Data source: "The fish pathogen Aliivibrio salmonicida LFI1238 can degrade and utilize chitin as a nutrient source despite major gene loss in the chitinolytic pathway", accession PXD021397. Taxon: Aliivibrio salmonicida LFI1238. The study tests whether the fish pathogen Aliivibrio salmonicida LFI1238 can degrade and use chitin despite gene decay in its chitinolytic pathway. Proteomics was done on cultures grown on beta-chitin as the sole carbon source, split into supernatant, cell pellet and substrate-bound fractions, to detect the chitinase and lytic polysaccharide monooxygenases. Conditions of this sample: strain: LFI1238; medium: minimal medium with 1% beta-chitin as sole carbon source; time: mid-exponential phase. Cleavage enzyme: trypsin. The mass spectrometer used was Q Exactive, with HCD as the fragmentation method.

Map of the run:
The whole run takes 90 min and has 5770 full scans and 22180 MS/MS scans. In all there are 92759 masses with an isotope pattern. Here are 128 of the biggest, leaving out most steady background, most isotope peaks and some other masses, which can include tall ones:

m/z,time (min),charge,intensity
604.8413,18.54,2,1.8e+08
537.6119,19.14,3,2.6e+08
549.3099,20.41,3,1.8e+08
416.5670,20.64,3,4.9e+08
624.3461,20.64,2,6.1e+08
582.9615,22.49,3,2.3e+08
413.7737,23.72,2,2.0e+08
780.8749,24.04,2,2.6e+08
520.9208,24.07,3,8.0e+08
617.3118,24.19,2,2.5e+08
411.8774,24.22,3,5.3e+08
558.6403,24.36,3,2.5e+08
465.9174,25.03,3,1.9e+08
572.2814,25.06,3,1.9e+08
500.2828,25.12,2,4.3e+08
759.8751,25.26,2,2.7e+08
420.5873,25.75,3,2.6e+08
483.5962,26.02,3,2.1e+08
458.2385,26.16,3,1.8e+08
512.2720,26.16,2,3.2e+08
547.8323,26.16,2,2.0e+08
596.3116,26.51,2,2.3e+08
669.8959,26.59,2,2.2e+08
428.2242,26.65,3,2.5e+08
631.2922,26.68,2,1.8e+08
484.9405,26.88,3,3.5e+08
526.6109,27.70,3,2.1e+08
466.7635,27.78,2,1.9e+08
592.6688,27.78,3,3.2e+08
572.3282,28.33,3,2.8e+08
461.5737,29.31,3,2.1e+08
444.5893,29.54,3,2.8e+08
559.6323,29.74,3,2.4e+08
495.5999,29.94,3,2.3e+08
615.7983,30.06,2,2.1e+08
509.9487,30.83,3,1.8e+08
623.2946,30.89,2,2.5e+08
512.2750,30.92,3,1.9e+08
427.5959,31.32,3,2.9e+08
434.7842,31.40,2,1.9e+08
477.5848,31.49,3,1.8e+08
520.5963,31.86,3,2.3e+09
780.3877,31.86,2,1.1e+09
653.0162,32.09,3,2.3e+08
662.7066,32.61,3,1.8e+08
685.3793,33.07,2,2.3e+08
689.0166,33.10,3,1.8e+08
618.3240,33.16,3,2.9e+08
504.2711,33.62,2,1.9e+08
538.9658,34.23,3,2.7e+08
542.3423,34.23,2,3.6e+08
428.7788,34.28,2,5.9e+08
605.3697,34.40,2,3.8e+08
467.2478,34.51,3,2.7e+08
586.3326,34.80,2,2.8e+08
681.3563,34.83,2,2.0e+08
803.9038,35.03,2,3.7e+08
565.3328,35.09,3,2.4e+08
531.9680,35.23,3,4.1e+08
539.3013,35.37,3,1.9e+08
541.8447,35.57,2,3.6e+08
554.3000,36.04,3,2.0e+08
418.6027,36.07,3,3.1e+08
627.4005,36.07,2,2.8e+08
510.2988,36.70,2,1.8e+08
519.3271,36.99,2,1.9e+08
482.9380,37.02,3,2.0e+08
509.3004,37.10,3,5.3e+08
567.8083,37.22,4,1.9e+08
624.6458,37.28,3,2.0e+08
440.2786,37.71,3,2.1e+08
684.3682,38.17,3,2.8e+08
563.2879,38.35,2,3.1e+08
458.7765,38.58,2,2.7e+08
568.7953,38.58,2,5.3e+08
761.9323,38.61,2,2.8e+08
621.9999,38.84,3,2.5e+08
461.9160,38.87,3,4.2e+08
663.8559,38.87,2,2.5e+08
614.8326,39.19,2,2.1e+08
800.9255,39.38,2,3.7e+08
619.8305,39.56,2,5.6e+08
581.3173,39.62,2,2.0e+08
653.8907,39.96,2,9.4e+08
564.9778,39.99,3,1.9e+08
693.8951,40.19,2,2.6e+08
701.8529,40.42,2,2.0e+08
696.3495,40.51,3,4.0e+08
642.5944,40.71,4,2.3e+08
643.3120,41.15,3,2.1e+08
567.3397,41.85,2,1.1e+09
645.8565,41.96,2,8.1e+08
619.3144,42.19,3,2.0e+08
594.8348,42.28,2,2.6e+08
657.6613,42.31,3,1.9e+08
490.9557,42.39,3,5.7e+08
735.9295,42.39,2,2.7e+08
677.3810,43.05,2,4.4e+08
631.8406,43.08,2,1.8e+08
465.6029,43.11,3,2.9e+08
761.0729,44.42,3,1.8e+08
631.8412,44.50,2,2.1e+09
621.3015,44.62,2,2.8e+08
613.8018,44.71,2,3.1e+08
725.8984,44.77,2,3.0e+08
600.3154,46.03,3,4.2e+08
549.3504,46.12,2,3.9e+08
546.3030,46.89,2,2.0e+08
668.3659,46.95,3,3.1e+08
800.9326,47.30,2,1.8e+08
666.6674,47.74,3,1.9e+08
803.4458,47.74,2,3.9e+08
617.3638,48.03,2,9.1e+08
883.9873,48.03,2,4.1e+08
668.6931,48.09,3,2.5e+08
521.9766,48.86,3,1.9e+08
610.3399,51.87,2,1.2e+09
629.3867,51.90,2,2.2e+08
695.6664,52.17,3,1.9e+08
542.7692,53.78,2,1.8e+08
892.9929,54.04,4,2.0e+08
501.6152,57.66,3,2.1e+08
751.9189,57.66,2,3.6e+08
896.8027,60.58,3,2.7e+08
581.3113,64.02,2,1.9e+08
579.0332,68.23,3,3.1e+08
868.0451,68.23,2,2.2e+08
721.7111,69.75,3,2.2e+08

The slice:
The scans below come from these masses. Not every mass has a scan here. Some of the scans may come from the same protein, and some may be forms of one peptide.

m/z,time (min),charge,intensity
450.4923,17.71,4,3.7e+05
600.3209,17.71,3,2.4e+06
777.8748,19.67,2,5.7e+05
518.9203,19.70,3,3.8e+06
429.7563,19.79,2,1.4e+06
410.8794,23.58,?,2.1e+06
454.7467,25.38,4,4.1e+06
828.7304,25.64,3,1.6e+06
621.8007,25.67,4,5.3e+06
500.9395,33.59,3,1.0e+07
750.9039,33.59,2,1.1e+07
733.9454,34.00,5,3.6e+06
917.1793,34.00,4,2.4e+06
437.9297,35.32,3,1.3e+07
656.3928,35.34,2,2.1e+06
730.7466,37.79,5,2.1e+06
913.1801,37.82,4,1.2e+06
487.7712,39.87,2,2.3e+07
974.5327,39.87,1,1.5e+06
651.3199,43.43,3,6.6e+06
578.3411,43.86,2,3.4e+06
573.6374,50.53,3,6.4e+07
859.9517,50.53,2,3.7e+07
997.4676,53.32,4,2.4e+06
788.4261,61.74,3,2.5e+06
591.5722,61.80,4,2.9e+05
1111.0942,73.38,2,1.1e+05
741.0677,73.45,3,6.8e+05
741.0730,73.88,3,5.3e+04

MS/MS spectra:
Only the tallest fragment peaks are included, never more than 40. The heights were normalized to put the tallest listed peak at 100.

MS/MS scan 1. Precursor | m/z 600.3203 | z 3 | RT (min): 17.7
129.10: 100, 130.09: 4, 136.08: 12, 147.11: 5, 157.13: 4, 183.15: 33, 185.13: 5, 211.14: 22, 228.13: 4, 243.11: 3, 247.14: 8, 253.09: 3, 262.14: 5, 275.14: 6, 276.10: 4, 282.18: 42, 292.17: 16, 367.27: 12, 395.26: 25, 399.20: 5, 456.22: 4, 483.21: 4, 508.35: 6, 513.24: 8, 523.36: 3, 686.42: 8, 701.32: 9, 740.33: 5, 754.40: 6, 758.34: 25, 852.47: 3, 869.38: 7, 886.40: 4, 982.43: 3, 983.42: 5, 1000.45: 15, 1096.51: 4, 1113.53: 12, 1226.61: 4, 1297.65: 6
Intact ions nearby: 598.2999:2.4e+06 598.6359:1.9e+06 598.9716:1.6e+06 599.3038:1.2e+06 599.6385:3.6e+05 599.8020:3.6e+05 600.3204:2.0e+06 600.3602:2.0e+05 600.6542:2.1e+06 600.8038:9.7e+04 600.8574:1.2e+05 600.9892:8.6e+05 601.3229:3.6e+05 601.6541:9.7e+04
Assignments: 147.11 = y1, 262.14 = y2, 399.20 = y3, 456.22 = y4, 513.24 = y5, 701.32 = y7, 758.34 = y8, 886.40 = y9, 1000.45 = y10, 1113.53 = y11, 1226.61 = y12, 1297.65 = y13, 754.40 = y15(2+), 292.17 = b2, 686.42 = b6, 129.10 = y1-H2O, 130.09 = y1-NH3, 740.33 = y8-H2O, 869.38 = y9-NH3, 982.43 = y10-H2O, 983.42 = y10-NH3, 1096.51 = y11-NH3, 275.14 = b2-NH3, 282.18 = int(PIA), 395.26 = int(PIAI), 508.35 = int(PIAII), 136.08 = immonium Y
Top candidate: YKPIAIINQGTSGGHDK, 0.99
From: Exported protein (VSAL_II0383, B6ER07)

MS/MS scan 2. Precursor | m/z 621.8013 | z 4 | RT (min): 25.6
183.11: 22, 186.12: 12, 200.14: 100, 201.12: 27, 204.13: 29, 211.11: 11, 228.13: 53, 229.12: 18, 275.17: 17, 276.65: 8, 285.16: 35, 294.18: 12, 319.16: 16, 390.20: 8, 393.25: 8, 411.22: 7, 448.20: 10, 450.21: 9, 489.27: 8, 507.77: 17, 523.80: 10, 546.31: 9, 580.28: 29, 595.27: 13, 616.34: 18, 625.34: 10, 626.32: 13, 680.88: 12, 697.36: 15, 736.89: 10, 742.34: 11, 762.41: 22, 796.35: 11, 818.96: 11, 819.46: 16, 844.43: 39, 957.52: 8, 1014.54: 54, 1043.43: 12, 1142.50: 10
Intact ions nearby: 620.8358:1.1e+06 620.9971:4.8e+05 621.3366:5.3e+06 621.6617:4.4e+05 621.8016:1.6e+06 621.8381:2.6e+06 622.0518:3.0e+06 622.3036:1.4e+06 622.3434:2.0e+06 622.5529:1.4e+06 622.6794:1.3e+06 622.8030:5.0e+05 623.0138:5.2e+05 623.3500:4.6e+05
Assignments: 204.13 = y2, 319.16 = y3, 448.20 = y4, 595.27 = y5, 742.34 = y6, 1043.43 = y9, 1142.50 = y10, 796.35 = y14(2+), 186.12 = b2, 580.28 = b5
Top candidate: GKEQHISIPSHQVDADFFEDGK, 0.90
From: Glutamine synthetase (glnA, B6EGQ9)
Probably co-isolated: NIGIFAHVDAGK [z=2] - 228.13 = b2, 275.17 = y3, 285.16 = b3, 390.20 = y4, 489.27 = y5, 626.32 = y6, 697.36 = y7, 844.43 = y8, 957.52 = y9, 1014.54 = y10

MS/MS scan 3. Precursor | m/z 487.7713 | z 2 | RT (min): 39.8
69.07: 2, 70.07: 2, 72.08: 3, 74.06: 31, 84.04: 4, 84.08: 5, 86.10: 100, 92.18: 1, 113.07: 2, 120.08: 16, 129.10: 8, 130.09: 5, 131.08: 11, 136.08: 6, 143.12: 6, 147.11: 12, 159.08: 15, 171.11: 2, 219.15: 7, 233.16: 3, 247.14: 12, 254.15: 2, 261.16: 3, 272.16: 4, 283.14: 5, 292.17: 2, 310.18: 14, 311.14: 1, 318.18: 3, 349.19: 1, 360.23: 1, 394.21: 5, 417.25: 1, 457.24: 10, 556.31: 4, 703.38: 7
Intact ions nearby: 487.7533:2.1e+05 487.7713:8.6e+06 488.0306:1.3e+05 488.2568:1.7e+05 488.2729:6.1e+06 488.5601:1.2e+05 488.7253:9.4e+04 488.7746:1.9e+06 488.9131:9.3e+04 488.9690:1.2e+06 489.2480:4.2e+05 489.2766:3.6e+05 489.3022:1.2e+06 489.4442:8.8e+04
Assignments: 147.11 = y1, 310.18 = y2, 457.24 = y3, 556.31 = y4, 703.38 = y5, 159.08 = b2, 272.16 = b3, 129.10 = y1-H2O, 130.09 = y1-NH3, 292.17 = y2-H2O, 254.15 = b3-H2O, 74.06 = a1, 131.08 = a2, 143.12 = int(GI-CO), 171.11 = int(GI), 219.15 = int(FV-CO), 233.16 = int(IF-CO), 247.14 = int(FV), 261.16 = int(IF), 283.14 = int(FY-CO), 311.14 = int(FY), 318.18 = int(GIF), 360.23 = int(IFV), 394.21 = int(FVF), 417.25 = int(GIFV), 72.08 = immonium V, 84.08 = immonium K-NH3, 86.10 = immonium L/I, 120.08 = immonium F, 136.08 = immonium Y
Top candidate: TGIFVFYK, 0.99
From: Exported protein (VSAL_II0383, B6ER07)

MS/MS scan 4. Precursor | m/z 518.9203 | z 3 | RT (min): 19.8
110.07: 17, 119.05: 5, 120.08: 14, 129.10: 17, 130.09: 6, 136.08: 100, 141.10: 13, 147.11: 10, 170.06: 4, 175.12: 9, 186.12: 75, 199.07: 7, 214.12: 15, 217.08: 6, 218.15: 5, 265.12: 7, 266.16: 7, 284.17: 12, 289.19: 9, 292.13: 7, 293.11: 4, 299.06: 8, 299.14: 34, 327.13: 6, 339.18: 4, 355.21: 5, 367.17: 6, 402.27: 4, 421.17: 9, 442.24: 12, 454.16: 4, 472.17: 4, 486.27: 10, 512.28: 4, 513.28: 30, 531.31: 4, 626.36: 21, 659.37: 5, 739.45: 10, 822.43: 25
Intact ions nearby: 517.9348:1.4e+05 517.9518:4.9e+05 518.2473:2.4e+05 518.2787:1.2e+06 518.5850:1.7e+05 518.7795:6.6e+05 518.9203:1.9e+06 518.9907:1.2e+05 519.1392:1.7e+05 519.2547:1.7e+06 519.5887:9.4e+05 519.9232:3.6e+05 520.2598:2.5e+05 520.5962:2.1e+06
Assignments: 147.11 = y1, 284.17 = y2, 355.21 = y3, 442.24 = y4, 513.28 = y5, 626.36 = y6, 739.45 = y7, 327.13 = b2, 129.10 = y1-H2O, 130.09 = y1-NH3, 266.16 = y2-H2O, 299.14 = a2, 199.07 = int(SE-H2O), 217.08 = int(SE), 265.12 = int(YE-CO), 293.11 = int(YE), 367.17 = int(ASAH), 110.07 = immonium H, 136.08 = immonium Y
Top candidate: YYEGSSELIASAHK, 0.99
From: Exported protein (VSAL_II0383, B6ER07)

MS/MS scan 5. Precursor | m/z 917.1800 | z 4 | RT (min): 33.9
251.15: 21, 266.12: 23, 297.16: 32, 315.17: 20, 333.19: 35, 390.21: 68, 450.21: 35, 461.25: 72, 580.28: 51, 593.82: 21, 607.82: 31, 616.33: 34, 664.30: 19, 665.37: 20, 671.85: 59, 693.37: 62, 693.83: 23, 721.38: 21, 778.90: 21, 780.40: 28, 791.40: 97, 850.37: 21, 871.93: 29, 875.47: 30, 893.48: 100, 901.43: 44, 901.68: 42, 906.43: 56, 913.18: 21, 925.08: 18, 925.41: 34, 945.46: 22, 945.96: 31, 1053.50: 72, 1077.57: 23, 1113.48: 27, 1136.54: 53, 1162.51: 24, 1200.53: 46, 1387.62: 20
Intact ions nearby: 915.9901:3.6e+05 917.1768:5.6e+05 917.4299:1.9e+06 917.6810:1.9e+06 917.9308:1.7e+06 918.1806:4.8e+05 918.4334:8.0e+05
Assignments: 333.19 = y2, 390.21 = y3, 461.25 = y4, 791.40 = y8, 906.43 = y9, 1053.50 = y10, 1200.53 = y11, 1162.51 = y21(2+), 925.08 = y25(3+), 315.17 = b3, 580.28 = b5, 693.37 = b6, 780.40 = b7, 893.48 = b8, 1077.57 = b10, 607.82 = b11(2+), 671.85 = b12(2+), 721.38 = b13(2+), 778.90 = b14(2+), 871.93 = b16(2+), 945.46 = b17(2+), 1136.54 = y11-CH4SO, 297.16 = b3-H2O, 875.47 = b8-H2O, 665.37 = a6, 251.15 = int(HI), 266.12 = int(QH), 450.21 = int(PSHQ), 664.30 = int(PSHQVD), 925.41 = y25(3+) M+1, 945.96 = b17(2+) M+1
Top candidate: GKEQHISIPSHQVDADFFEDGKM(+15.99)FDGSSVAGWK, 0.99
From: Glutamine synthetase (glnA, B6EGQ9)

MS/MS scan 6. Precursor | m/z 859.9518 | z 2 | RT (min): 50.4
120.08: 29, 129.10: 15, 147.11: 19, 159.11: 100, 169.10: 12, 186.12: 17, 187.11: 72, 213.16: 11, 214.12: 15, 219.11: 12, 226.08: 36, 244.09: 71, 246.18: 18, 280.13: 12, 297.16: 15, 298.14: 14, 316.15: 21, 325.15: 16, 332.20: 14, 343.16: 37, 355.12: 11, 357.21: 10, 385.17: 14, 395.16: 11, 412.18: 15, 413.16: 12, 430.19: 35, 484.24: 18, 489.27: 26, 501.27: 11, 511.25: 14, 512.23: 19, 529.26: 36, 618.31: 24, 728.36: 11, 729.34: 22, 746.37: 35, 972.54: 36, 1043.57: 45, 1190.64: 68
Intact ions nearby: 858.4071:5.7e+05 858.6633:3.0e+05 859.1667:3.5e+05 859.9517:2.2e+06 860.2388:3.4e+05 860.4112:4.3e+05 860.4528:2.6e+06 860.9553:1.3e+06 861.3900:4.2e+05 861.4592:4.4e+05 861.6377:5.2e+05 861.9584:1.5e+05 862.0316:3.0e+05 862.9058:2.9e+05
Assignments: 147.11 = y1, 246.18 = y2, 489.27 = y4, 618.31 = y5, 746.37 = y6, 972.54 = y8, 1043.57 = y9, 1190.64 = y10, 187.11 = b2, 316.15 = b3, 430.19 = b4, 529.26 = b5, 129.10 = y1-H2O, 357.21 = y3-H2O, 728.36 = y6-H2O, 169.10 = b2-H2O, 298.14 = b3-H2O, 412.18 = b4-H2O, 413.16 = b4-NH3, 511.25 = b5-H2O, 512.23 = b5-NH3, 159.11 = a2, 501.27 = a5, 186.12 = int(NV-CO), 214.12 = int(NV), 219.11 = int(FA), 226.08 = int(EN-H2O), 244.09 = int(EN), 325.15 = int(VEN-H2O), 332.20 = int(FAL), 343.16 = int(VEN), 120.08 = immonium F
Top candidate: SVENVFALIQENEVK, 0.99
From: Glutamine synthetase (glnA, B6EGQ9)

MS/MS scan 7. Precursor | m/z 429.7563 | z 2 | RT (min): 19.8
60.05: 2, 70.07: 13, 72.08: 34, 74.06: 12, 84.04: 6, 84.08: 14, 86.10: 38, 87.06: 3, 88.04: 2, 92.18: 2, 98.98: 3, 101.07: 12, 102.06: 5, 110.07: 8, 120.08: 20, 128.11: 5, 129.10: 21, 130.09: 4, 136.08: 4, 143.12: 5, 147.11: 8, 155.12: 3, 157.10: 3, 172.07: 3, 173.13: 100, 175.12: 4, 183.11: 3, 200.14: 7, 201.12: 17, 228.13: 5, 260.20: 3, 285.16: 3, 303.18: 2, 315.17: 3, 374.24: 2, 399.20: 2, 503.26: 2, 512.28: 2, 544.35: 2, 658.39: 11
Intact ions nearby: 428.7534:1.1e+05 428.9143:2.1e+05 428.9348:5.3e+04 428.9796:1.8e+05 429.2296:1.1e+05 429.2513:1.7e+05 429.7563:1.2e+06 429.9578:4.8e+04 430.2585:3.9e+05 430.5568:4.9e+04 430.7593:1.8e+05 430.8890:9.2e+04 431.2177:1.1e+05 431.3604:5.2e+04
Assignments: 147.11 = y1, 260.20 = y2, 374.24 = y3, 544.35 = y5, 658.39 = y6, 201.12 = b2, 315.17 = b3, 129.10 = y1-H2O, 130.09 = y1-NH3, 183.11 = b2-H2O, 74.06 = a1, 173.13 = a2, 172.07 = int(GN), 200.14 = int(NI-CO), 228.13 = int(NI), 285.16 = int(NIG), 399.20 = int(NIGN), 72.08 = immonium V, 84.08 = immonium K-NH3, 86.10 = immonium L/I, 87.06 = immonium N
Top candidate: TVNIGNLK, 0.99
From: Exported protein (VSAL_II0383, B6ER07)

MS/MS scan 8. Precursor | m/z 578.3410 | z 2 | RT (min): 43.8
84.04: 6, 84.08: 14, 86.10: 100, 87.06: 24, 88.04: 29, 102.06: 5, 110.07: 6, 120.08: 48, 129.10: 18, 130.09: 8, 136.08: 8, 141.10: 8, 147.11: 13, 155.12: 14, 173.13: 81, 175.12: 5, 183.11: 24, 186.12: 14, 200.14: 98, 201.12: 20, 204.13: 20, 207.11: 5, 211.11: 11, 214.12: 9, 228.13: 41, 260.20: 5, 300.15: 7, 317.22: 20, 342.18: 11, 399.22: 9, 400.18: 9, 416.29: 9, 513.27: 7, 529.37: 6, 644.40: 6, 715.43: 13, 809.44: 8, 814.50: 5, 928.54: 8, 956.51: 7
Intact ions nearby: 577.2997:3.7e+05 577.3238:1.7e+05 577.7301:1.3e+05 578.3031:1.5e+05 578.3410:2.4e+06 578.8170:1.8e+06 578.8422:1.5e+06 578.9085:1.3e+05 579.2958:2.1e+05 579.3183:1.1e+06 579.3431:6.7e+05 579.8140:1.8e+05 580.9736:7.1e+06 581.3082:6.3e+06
Assignments: 147.11 = y1, 204.13 = y2, 317.22 = y3, 416.29 = y4, 529.37 = y5, 644.40 = y6, 715.43 = y7, 814.50 = y8, 928.54 = y9, 228.13 = b2, 342.18 = b3, 129.10 = y1-H2O, 130.09 = y1-NH3, 186.12 = y2-H2O, 211.11 = b2-NH3, 87.06 = a1, 200.14 = a2, 214.12 = int(NV), 300.15 = int(ADI), 399.22 = int(VADI), 400.18 = int(NVAD), 84.08 = immonium K-NH3, 86.10 = immonium L/I, 88.04 = immonium D
Top candidate: NLNVADIVLGK, 0.99
From: Exported protein (VSAL_II0383, B6ER07)

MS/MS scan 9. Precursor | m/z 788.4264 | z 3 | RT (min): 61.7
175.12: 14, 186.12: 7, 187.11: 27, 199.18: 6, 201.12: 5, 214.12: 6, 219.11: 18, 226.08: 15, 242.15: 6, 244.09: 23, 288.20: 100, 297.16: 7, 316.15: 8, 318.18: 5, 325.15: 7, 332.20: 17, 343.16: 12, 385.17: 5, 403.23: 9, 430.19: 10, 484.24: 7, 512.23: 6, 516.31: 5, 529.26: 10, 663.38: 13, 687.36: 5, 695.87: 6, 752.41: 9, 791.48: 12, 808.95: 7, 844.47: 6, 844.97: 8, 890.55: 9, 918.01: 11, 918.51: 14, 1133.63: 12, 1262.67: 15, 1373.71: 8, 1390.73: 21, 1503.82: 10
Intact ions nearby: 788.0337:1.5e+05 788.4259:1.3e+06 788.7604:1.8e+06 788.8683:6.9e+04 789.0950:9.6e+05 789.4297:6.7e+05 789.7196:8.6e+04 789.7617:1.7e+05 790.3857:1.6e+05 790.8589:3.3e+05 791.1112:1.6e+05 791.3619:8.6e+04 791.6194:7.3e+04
Compared with scan 6, the neutral mass is about 644.37 Da heavier. The peaks in common include that scan's b2, b3, b4 and b5. Shifted by that mass: that scan's y1 to 791.48 (y6 here), y2 to 890.55 (y7 here), y4 to 1133.63 (y9 here), y5 to 1262.67 (y10 here), y6 to 1390.73 (y11 here).
Assignments: 175.12 = y1, 288.20 = y2, 403.23 = y3, 516.31 = y4, 663.38 = y5, 332.20 = y5(2+), 791.48 = y6, 890.55 = y7, 1133.63 = y9, 1262.67 = y10, 1390.73 = y11, 695.87 = y11(2+), 1503.82 = y12, 752.41 = y12(2+), 808.95 = y13(2+), 844.47 = y14(2+), 918.01 = y15(2+), 187.11 = b2, 316.15 = b3, 430.19 = b4, 529.26 = b5, 1373.71 = y11-NH3, 687.36 = y11-NH3(2+), 512.23 = b5-NH3, 186.12 = int(NV-CO), 214.12 = int(NV), 219.11 = int(FA), 226.08 = int(EN-H2O), 242.15 = int(IQ), 244.09 = int(EN), 318.18 = int(VFA), 325.15 = int(VEN-H2O), 343.16 = int(VEN), 844.97 = y14(2+) M+1, 918.51 = y15(2+) M+1
Top candidate: SVENVFALIQENEVKFIDLR, 0.99
From: Glutamine synthetase (glnA, B6EGQ9)

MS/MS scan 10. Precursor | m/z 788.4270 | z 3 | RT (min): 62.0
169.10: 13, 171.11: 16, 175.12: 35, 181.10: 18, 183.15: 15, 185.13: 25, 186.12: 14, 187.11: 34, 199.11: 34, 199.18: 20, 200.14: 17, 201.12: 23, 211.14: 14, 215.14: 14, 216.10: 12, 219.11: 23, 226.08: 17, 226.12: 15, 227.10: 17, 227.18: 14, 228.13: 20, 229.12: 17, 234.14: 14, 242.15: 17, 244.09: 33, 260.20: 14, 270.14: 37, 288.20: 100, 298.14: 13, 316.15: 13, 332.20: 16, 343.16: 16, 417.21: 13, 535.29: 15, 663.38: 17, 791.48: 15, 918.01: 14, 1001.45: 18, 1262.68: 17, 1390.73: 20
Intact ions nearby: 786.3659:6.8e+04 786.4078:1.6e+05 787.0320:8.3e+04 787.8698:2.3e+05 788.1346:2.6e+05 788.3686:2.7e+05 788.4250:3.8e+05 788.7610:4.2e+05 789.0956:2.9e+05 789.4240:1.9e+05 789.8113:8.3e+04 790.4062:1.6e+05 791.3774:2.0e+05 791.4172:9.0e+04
The same precursor as scan 9 and at about the same time. Recurring here: scan 9's y1, y2, y5, y5(2+), y6, y10, y11 and y15(2+).
Assignments: 175.12 = y1, 288.20 = y2, 663.38 = y5, 332.20 = y5(2+), 791.48 = y6, 1262.68 = y10, 1390.73 = y11, 918.01 = y15(2+), 187.11 = b2, 316.15 = b3, 169.10 = b2-H2O, 298.14 = b3-H2O, 343.16 = int(VEN)
Top candidate: SVENVFALIQENEVKFIDLR, 0.90
From: Glutamine synthetase (glnA, B6EGQ9)

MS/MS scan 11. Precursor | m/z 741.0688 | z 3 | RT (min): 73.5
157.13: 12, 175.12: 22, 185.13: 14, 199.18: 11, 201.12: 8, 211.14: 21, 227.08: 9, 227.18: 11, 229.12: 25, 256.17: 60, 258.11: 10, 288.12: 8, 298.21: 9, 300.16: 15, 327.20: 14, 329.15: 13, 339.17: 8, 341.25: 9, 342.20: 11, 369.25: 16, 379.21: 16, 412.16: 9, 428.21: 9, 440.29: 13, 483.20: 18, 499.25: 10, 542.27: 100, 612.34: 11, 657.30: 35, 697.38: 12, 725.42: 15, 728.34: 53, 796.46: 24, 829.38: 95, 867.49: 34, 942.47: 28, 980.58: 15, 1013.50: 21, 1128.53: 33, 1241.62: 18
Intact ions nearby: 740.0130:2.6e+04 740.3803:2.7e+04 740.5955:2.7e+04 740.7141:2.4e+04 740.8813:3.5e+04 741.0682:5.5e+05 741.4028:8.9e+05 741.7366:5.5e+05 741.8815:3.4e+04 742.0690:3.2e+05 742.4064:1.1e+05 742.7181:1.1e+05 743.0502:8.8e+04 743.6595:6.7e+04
Assignments: 175.12 = y1, 379.21 = y3, 542.27 = y4, 657.30 = y5, 728.34 = y6, 829.38 = y7, 942.47 = y8, 1013.50 = y9, 1128.53 = y10, 1241.62 = y11, 256.17 = b3, 369.25 = b4, 440.29 = b5, 697.38 = b7, 796.46 = b8, 867.49 = b9, 980.58 = b10, 341.25 = a4, 157.13 = int(AL-CO), 185.13 = int(AL), 199.18 = int(LL-CO), 201.12 = int(ID-CO), 227.18 = int(LL), 229.12 = int(ID), 258.11 = int(EQ), 288.12 = int(TAD), 298.21 = int(ALL), 300.16 = int(IDA), 329.15 = int(AEQ), 342.20 = int(IID), 428.21 = int(AEQV)
Top candidate: AALLAEQVAIIDALTADYGFR, 0.99
From: Aldehyde dehydrogenase (calB, B6EJ49)

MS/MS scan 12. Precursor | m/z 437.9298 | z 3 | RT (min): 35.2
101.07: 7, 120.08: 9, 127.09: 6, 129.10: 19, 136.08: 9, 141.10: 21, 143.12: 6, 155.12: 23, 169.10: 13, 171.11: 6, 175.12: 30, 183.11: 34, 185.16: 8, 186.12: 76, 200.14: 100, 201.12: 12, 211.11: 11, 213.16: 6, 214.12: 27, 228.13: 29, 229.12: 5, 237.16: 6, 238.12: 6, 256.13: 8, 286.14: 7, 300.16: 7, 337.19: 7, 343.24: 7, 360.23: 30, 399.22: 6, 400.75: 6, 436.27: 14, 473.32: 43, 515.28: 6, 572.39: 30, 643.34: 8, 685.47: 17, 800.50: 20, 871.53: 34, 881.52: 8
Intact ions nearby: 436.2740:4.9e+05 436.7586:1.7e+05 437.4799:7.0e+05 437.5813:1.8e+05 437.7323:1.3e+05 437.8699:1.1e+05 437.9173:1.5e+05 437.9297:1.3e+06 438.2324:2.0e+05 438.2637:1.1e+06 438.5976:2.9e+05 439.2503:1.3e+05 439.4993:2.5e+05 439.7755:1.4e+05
Compared with scan 8, the neutral mass is about 156.10 Da heavier. The peaks in common include that scan's b2. Moved by the same mass: scan 8's y2 to 360.23 (y3 here), y3 to 473.32 (y4 here), y4 to 572.39 (y5 here), y5 to 685.47 (y6 here), y6 to 800.50 (y7 here).
Assignments: 175.12 = y1, 360.23 = y3, 473.32 = y4, 237.16 = y4(2+), 572.39 = y5, 685.47 = y6, 343.24 = y6(2+), 800.50 = y7, 400.75 = y7(2+), 871.53 = y8, 436.27 = y8(2+), 228.13 = b2, 211.11 = b2-NH3, 200.14 = a2, 143.12 = int(VA-CO), 171.11 = int(VA), 185.16 = int(IV-CO), 186.12 = int(GK), 201.12 = int(DI-CO), 213.16 = int(IV), 214.12 = int(NV), 229.12 = int(DI), 286.14 = int(VAD), 300.16 = int(ADI), 399.22 = int(VADI)
Top candidate: NLNVADIVLGKR, 0.99
From: Exported protein (VSAL_II0383, B6ER07)

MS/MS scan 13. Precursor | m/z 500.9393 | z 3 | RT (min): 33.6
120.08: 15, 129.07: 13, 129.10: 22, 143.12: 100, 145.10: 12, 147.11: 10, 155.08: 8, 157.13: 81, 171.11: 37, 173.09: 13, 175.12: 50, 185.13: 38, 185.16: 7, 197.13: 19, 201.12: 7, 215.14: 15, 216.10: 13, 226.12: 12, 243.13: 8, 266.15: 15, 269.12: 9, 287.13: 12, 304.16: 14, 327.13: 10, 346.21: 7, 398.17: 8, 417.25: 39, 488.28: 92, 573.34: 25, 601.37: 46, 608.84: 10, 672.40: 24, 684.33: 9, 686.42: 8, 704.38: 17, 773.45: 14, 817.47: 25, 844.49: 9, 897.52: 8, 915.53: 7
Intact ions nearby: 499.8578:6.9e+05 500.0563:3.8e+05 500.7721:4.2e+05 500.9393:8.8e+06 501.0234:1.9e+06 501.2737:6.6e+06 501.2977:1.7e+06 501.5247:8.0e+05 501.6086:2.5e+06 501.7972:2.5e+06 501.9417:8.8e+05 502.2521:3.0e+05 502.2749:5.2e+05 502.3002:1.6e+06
Assignments: 175.12 = y1, 304.16 = y2, 417.25 = y3, 488.28 = y4, 601.37 = y5, 672.40 = y6, 773.45 = y7, 844.49 = y8, 915.53 = y9, 171.11 = b2, 287.13 = y2-NH3, 897.52 = y9-H2O, 143.12 = a2, 145.10 = int(TA-CO), 155.08 = int(TA-H2O), 157.13 = int(AI-CO), 173.09 = int(TA), 185.13 = int(AI), 215.14 = int(LE-CO), 216.10 = int(NT), 243.13 = int(LE)
Top candidate: GLENTAAATAIAIER, 0.99
From: Exported protein (VSAL_II0383, B6ER07)

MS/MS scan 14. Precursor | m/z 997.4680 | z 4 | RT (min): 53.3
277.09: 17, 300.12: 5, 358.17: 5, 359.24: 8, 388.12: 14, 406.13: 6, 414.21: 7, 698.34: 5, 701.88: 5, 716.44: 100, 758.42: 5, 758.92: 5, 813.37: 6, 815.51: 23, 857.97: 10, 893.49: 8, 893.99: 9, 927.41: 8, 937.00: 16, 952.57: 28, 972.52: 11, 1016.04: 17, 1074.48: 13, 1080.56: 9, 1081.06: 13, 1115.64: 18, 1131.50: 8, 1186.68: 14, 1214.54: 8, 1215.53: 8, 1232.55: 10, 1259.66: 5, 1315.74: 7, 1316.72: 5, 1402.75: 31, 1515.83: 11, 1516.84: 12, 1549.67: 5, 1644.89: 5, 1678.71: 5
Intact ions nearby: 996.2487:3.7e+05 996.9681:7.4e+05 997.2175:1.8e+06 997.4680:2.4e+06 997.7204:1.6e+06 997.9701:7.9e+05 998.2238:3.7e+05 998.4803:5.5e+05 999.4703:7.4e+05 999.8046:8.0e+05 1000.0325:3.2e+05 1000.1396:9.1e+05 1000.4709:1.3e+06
Assignments: 359.24 = y3, 716.44 = y6, 815.51 = y7, 952.57 = y8, 1115.64 = y9, 1186.68 = y10, 1402.75 = y12, 701.88 = y12(2+), 1515.83 = y13, 758.42 = y13(2+), 857.97 = y15(2+), 893.49 = y16(2+), 937.00 = y17(2+), 972.52 = y18(2+), 1016.04 = y19(2+), 1080.56 = y20(2+), 414.21 = b3, 698.34 = b5, 813.37 = b6, 927.41 = b7, 1074.48 = b8, 1131.50 = b9, 1232.55 = b10, 1549.67 = b13, 1678.71 = b14, 1214.54 = b10-H2O, 1215.53 = b10-NH3, 277.09 = int(EM(+15.99)), 358.17 = int(SAAQ), 388.12 = int(EEM(+15.99)-H2O), 406.13 = int(EEM(+15.99)), 758.92 = y13(2+) M+1, 893.99 = y16(2+) M+1, 1081.06 = y20(2+) M+1, 1516.84 = y13 M+1
Top candidate: INWFHDNFGTSTEEM(+15.99)ESASAAQISEAYHVPFLAIR selected as M+2, 0.99
From: Exported protein (VSAL_II0383, B6ER07)

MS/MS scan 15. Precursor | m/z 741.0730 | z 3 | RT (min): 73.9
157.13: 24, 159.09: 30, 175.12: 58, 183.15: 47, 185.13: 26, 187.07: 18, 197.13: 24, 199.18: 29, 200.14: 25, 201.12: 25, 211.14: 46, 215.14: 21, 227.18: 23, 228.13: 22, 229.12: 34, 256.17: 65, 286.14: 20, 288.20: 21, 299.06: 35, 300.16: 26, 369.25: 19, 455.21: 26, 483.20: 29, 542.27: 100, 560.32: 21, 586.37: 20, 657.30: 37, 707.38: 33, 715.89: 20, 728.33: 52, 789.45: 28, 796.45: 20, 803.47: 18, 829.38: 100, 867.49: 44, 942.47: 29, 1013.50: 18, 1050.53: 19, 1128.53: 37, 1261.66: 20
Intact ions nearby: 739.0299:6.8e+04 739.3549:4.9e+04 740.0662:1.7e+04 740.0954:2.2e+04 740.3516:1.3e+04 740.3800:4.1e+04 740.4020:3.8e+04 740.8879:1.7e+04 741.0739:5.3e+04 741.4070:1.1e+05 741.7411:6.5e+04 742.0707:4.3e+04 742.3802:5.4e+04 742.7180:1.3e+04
The same precursor as scan 11 and at about the same time. Shared peaks include that scan's y1, y4, y5, y6, y7, y8, y9 and y10.
Assignments: 175.12 = y1, 542.27 = y4, 657.30 = y5, 728.33 = y6, 829.38 = y7, 942.47 = y8, 1013.50 = y9, 1128.53 = y10, 256.17 = b3, 369.25 = b4, 796.45 = b8, 867.49 = b9, 157.13 = int(AL-CO), 185.13 = int(AL), 187.07 = int(DA), 197.13 = int(LT-H2O), 199.18 = int(LL-CO), 200.14 = int(QV-CO), 201.12 = int(ID-CO), 215.14 = int(LT), 227.18 = int(LL), 228.13 = int(QV), 229.12 = int(ID), 300.16 = int(IDA)
Top candidate: AALLAEQVAIIDALTADYGFR, 0.90
From: Aldehyde dehydrogenase (calB, B6EJ49)

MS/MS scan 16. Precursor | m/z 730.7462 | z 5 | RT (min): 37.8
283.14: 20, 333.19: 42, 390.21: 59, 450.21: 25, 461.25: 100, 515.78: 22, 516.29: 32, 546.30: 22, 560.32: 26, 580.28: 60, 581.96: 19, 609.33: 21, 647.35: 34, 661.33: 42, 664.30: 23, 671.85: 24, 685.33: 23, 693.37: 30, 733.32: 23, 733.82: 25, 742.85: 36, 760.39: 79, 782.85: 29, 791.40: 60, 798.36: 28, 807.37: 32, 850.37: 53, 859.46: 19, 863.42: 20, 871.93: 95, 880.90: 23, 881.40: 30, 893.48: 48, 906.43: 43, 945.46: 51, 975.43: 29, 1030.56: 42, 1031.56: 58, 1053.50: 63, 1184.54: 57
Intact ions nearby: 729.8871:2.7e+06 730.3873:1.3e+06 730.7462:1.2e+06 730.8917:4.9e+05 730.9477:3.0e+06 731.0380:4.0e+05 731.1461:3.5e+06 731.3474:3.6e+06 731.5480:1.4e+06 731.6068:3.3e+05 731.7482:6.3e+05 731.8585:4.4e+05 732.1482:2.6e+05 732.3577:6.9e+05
Compared with scan 5, the neutral mass is about 16.00 Da lighter. The peaks in common include scan 5's b16(2+), b17(2+), y2, y3, y4, y8, y9 and y10. Shifted by that mass: scan 5's y11 to 1184.54.
Assignments: 333.19 = y2, 390.21 = y3, 461.25 = y4, 560.32 = y5, 647.35 = y6, 791.40 = y8, 906.43 = y9, 1053.50 = y10, 1184.54 = y11, 685.33 = y13(2+), 742.85 = y14(2+), 807.37 = y15(2+), 880.90 = y16(2+), 580.28 = b5, 693.37 = b6, 893.48 = b8, 671.85 = b12(2+), 871.93 = b16(2+), 945.46 = b17(2+), 798.36 = y15-H2O(2+), 863.42 = b16-NH3(2+), 450.21 = int(PSHQ), 664.30 = int(PSHQVD), 881.40 = y16(2+) M+1
Top candidate: GKEQHISIPSHQVDADFFEDGKMFDGSSVAGWK, 0.99
From: Glutamine synthetase (glnA, B6EGQ9)

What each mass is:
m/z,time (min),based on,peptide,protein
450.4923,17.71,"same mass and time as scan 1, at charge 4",YKPIAIINQGTSGGHDK,Exported protein (B6ER07)
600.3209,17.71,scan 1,YKPIAIINQGTSGGHDK,Exported protein (B6ER07)
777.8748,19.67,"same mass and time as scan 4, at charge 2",YYEGSSELIASAHK,Exported protein (B6ER07)
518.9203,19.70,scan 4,YYEGSSELIASAHK,Exported protein (B6ER07)
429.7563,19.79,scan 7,TVNIGNLK,Exported protein (B6ER07)
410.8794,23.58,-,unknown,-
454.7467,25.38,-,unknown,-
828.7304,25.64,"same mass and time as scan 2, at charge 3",GKEQHISIPSHQVDADFFEDGK,glnA
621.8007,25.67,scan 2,GKEQHISIPSHQVDADFFEDGK,glnA
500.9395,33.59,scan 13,GLENTAAATAIAIER,Exported protein (B6ER07)
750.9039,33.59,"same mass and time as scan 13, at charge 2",GLENTAAATAIAIER,Exported protein (B6ER07)
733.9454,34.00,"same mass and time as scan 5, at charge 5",GKEQHISIPSHQVDADFFEDGKM(+15.99)FDGSSVAGWK,glnA
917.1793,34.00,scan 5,GKEQHISIPSHQVDADFFEDGKM(+15.99)FDGSSVAGWK,glnA
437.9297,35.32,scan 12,NLNVADIVLGKR,Exported protein (B6ER07)
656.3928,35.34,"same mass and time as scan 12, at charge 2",NLNVADIVLGKR,Exported protein (B6ER07)
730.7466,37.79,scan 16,GKEQHISIPSHQVDADFFEDGKMFDGSSVAGWK,glnA
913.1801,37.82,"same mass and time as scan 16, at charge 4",GKEQHISIPSHQVDADFFEDGKMFDGSSVAGWK,glnA
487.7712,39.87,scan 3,TGIFVFYK,Exported protein (B6ER07)
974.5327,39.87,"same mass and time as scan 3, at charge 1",TGIFVFYK,Exported protein (B6ER07)
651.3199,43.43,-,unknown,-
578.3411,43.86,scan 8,NLNVADIVLGK,Exported protein (B6ER07)
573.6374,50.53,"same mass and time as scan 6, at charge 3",SVENVFALIQENEVK,glnA
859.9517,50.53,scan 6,SVENVFALIQENEVK,glnA
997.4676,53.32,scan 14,INWFHDNFGTSTEEM(+15.99)ESASAAQISEAYHVPFLAIR selected as M+2,Exported protein (B6ER07)
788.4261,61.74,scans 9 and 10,SVENVFALIQENEVKFIDLR,glnA
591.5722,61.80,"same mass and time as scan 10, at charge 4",SVENVFALIQENEVKFIDLR,glnA
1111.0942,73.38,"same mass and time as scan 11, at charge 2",AALLAEQVAIIDALTADYGFR,calB
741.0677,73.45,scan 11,AALLAEQVAIIDALTADYGFR,calB
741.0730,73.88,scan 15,AALLAEQVAIIDALTADYGFR,calB

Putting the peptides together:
- Scans 1, 3, 4, 7, 8, 12, 13 and 14: 8 peptides of Exported protein (VSAL_II0383, B6ER07). These scans cover residues 65-72, 88-139, 176-189 and 215-249 of its 286 residues.
- Scans 2, 5, 6, 9, 10 and 16: 4 peptides of Glutamine synthetase (glnA, B6EGQ9). These scans cover residues 2-21 and 27-59 of its 469 residues.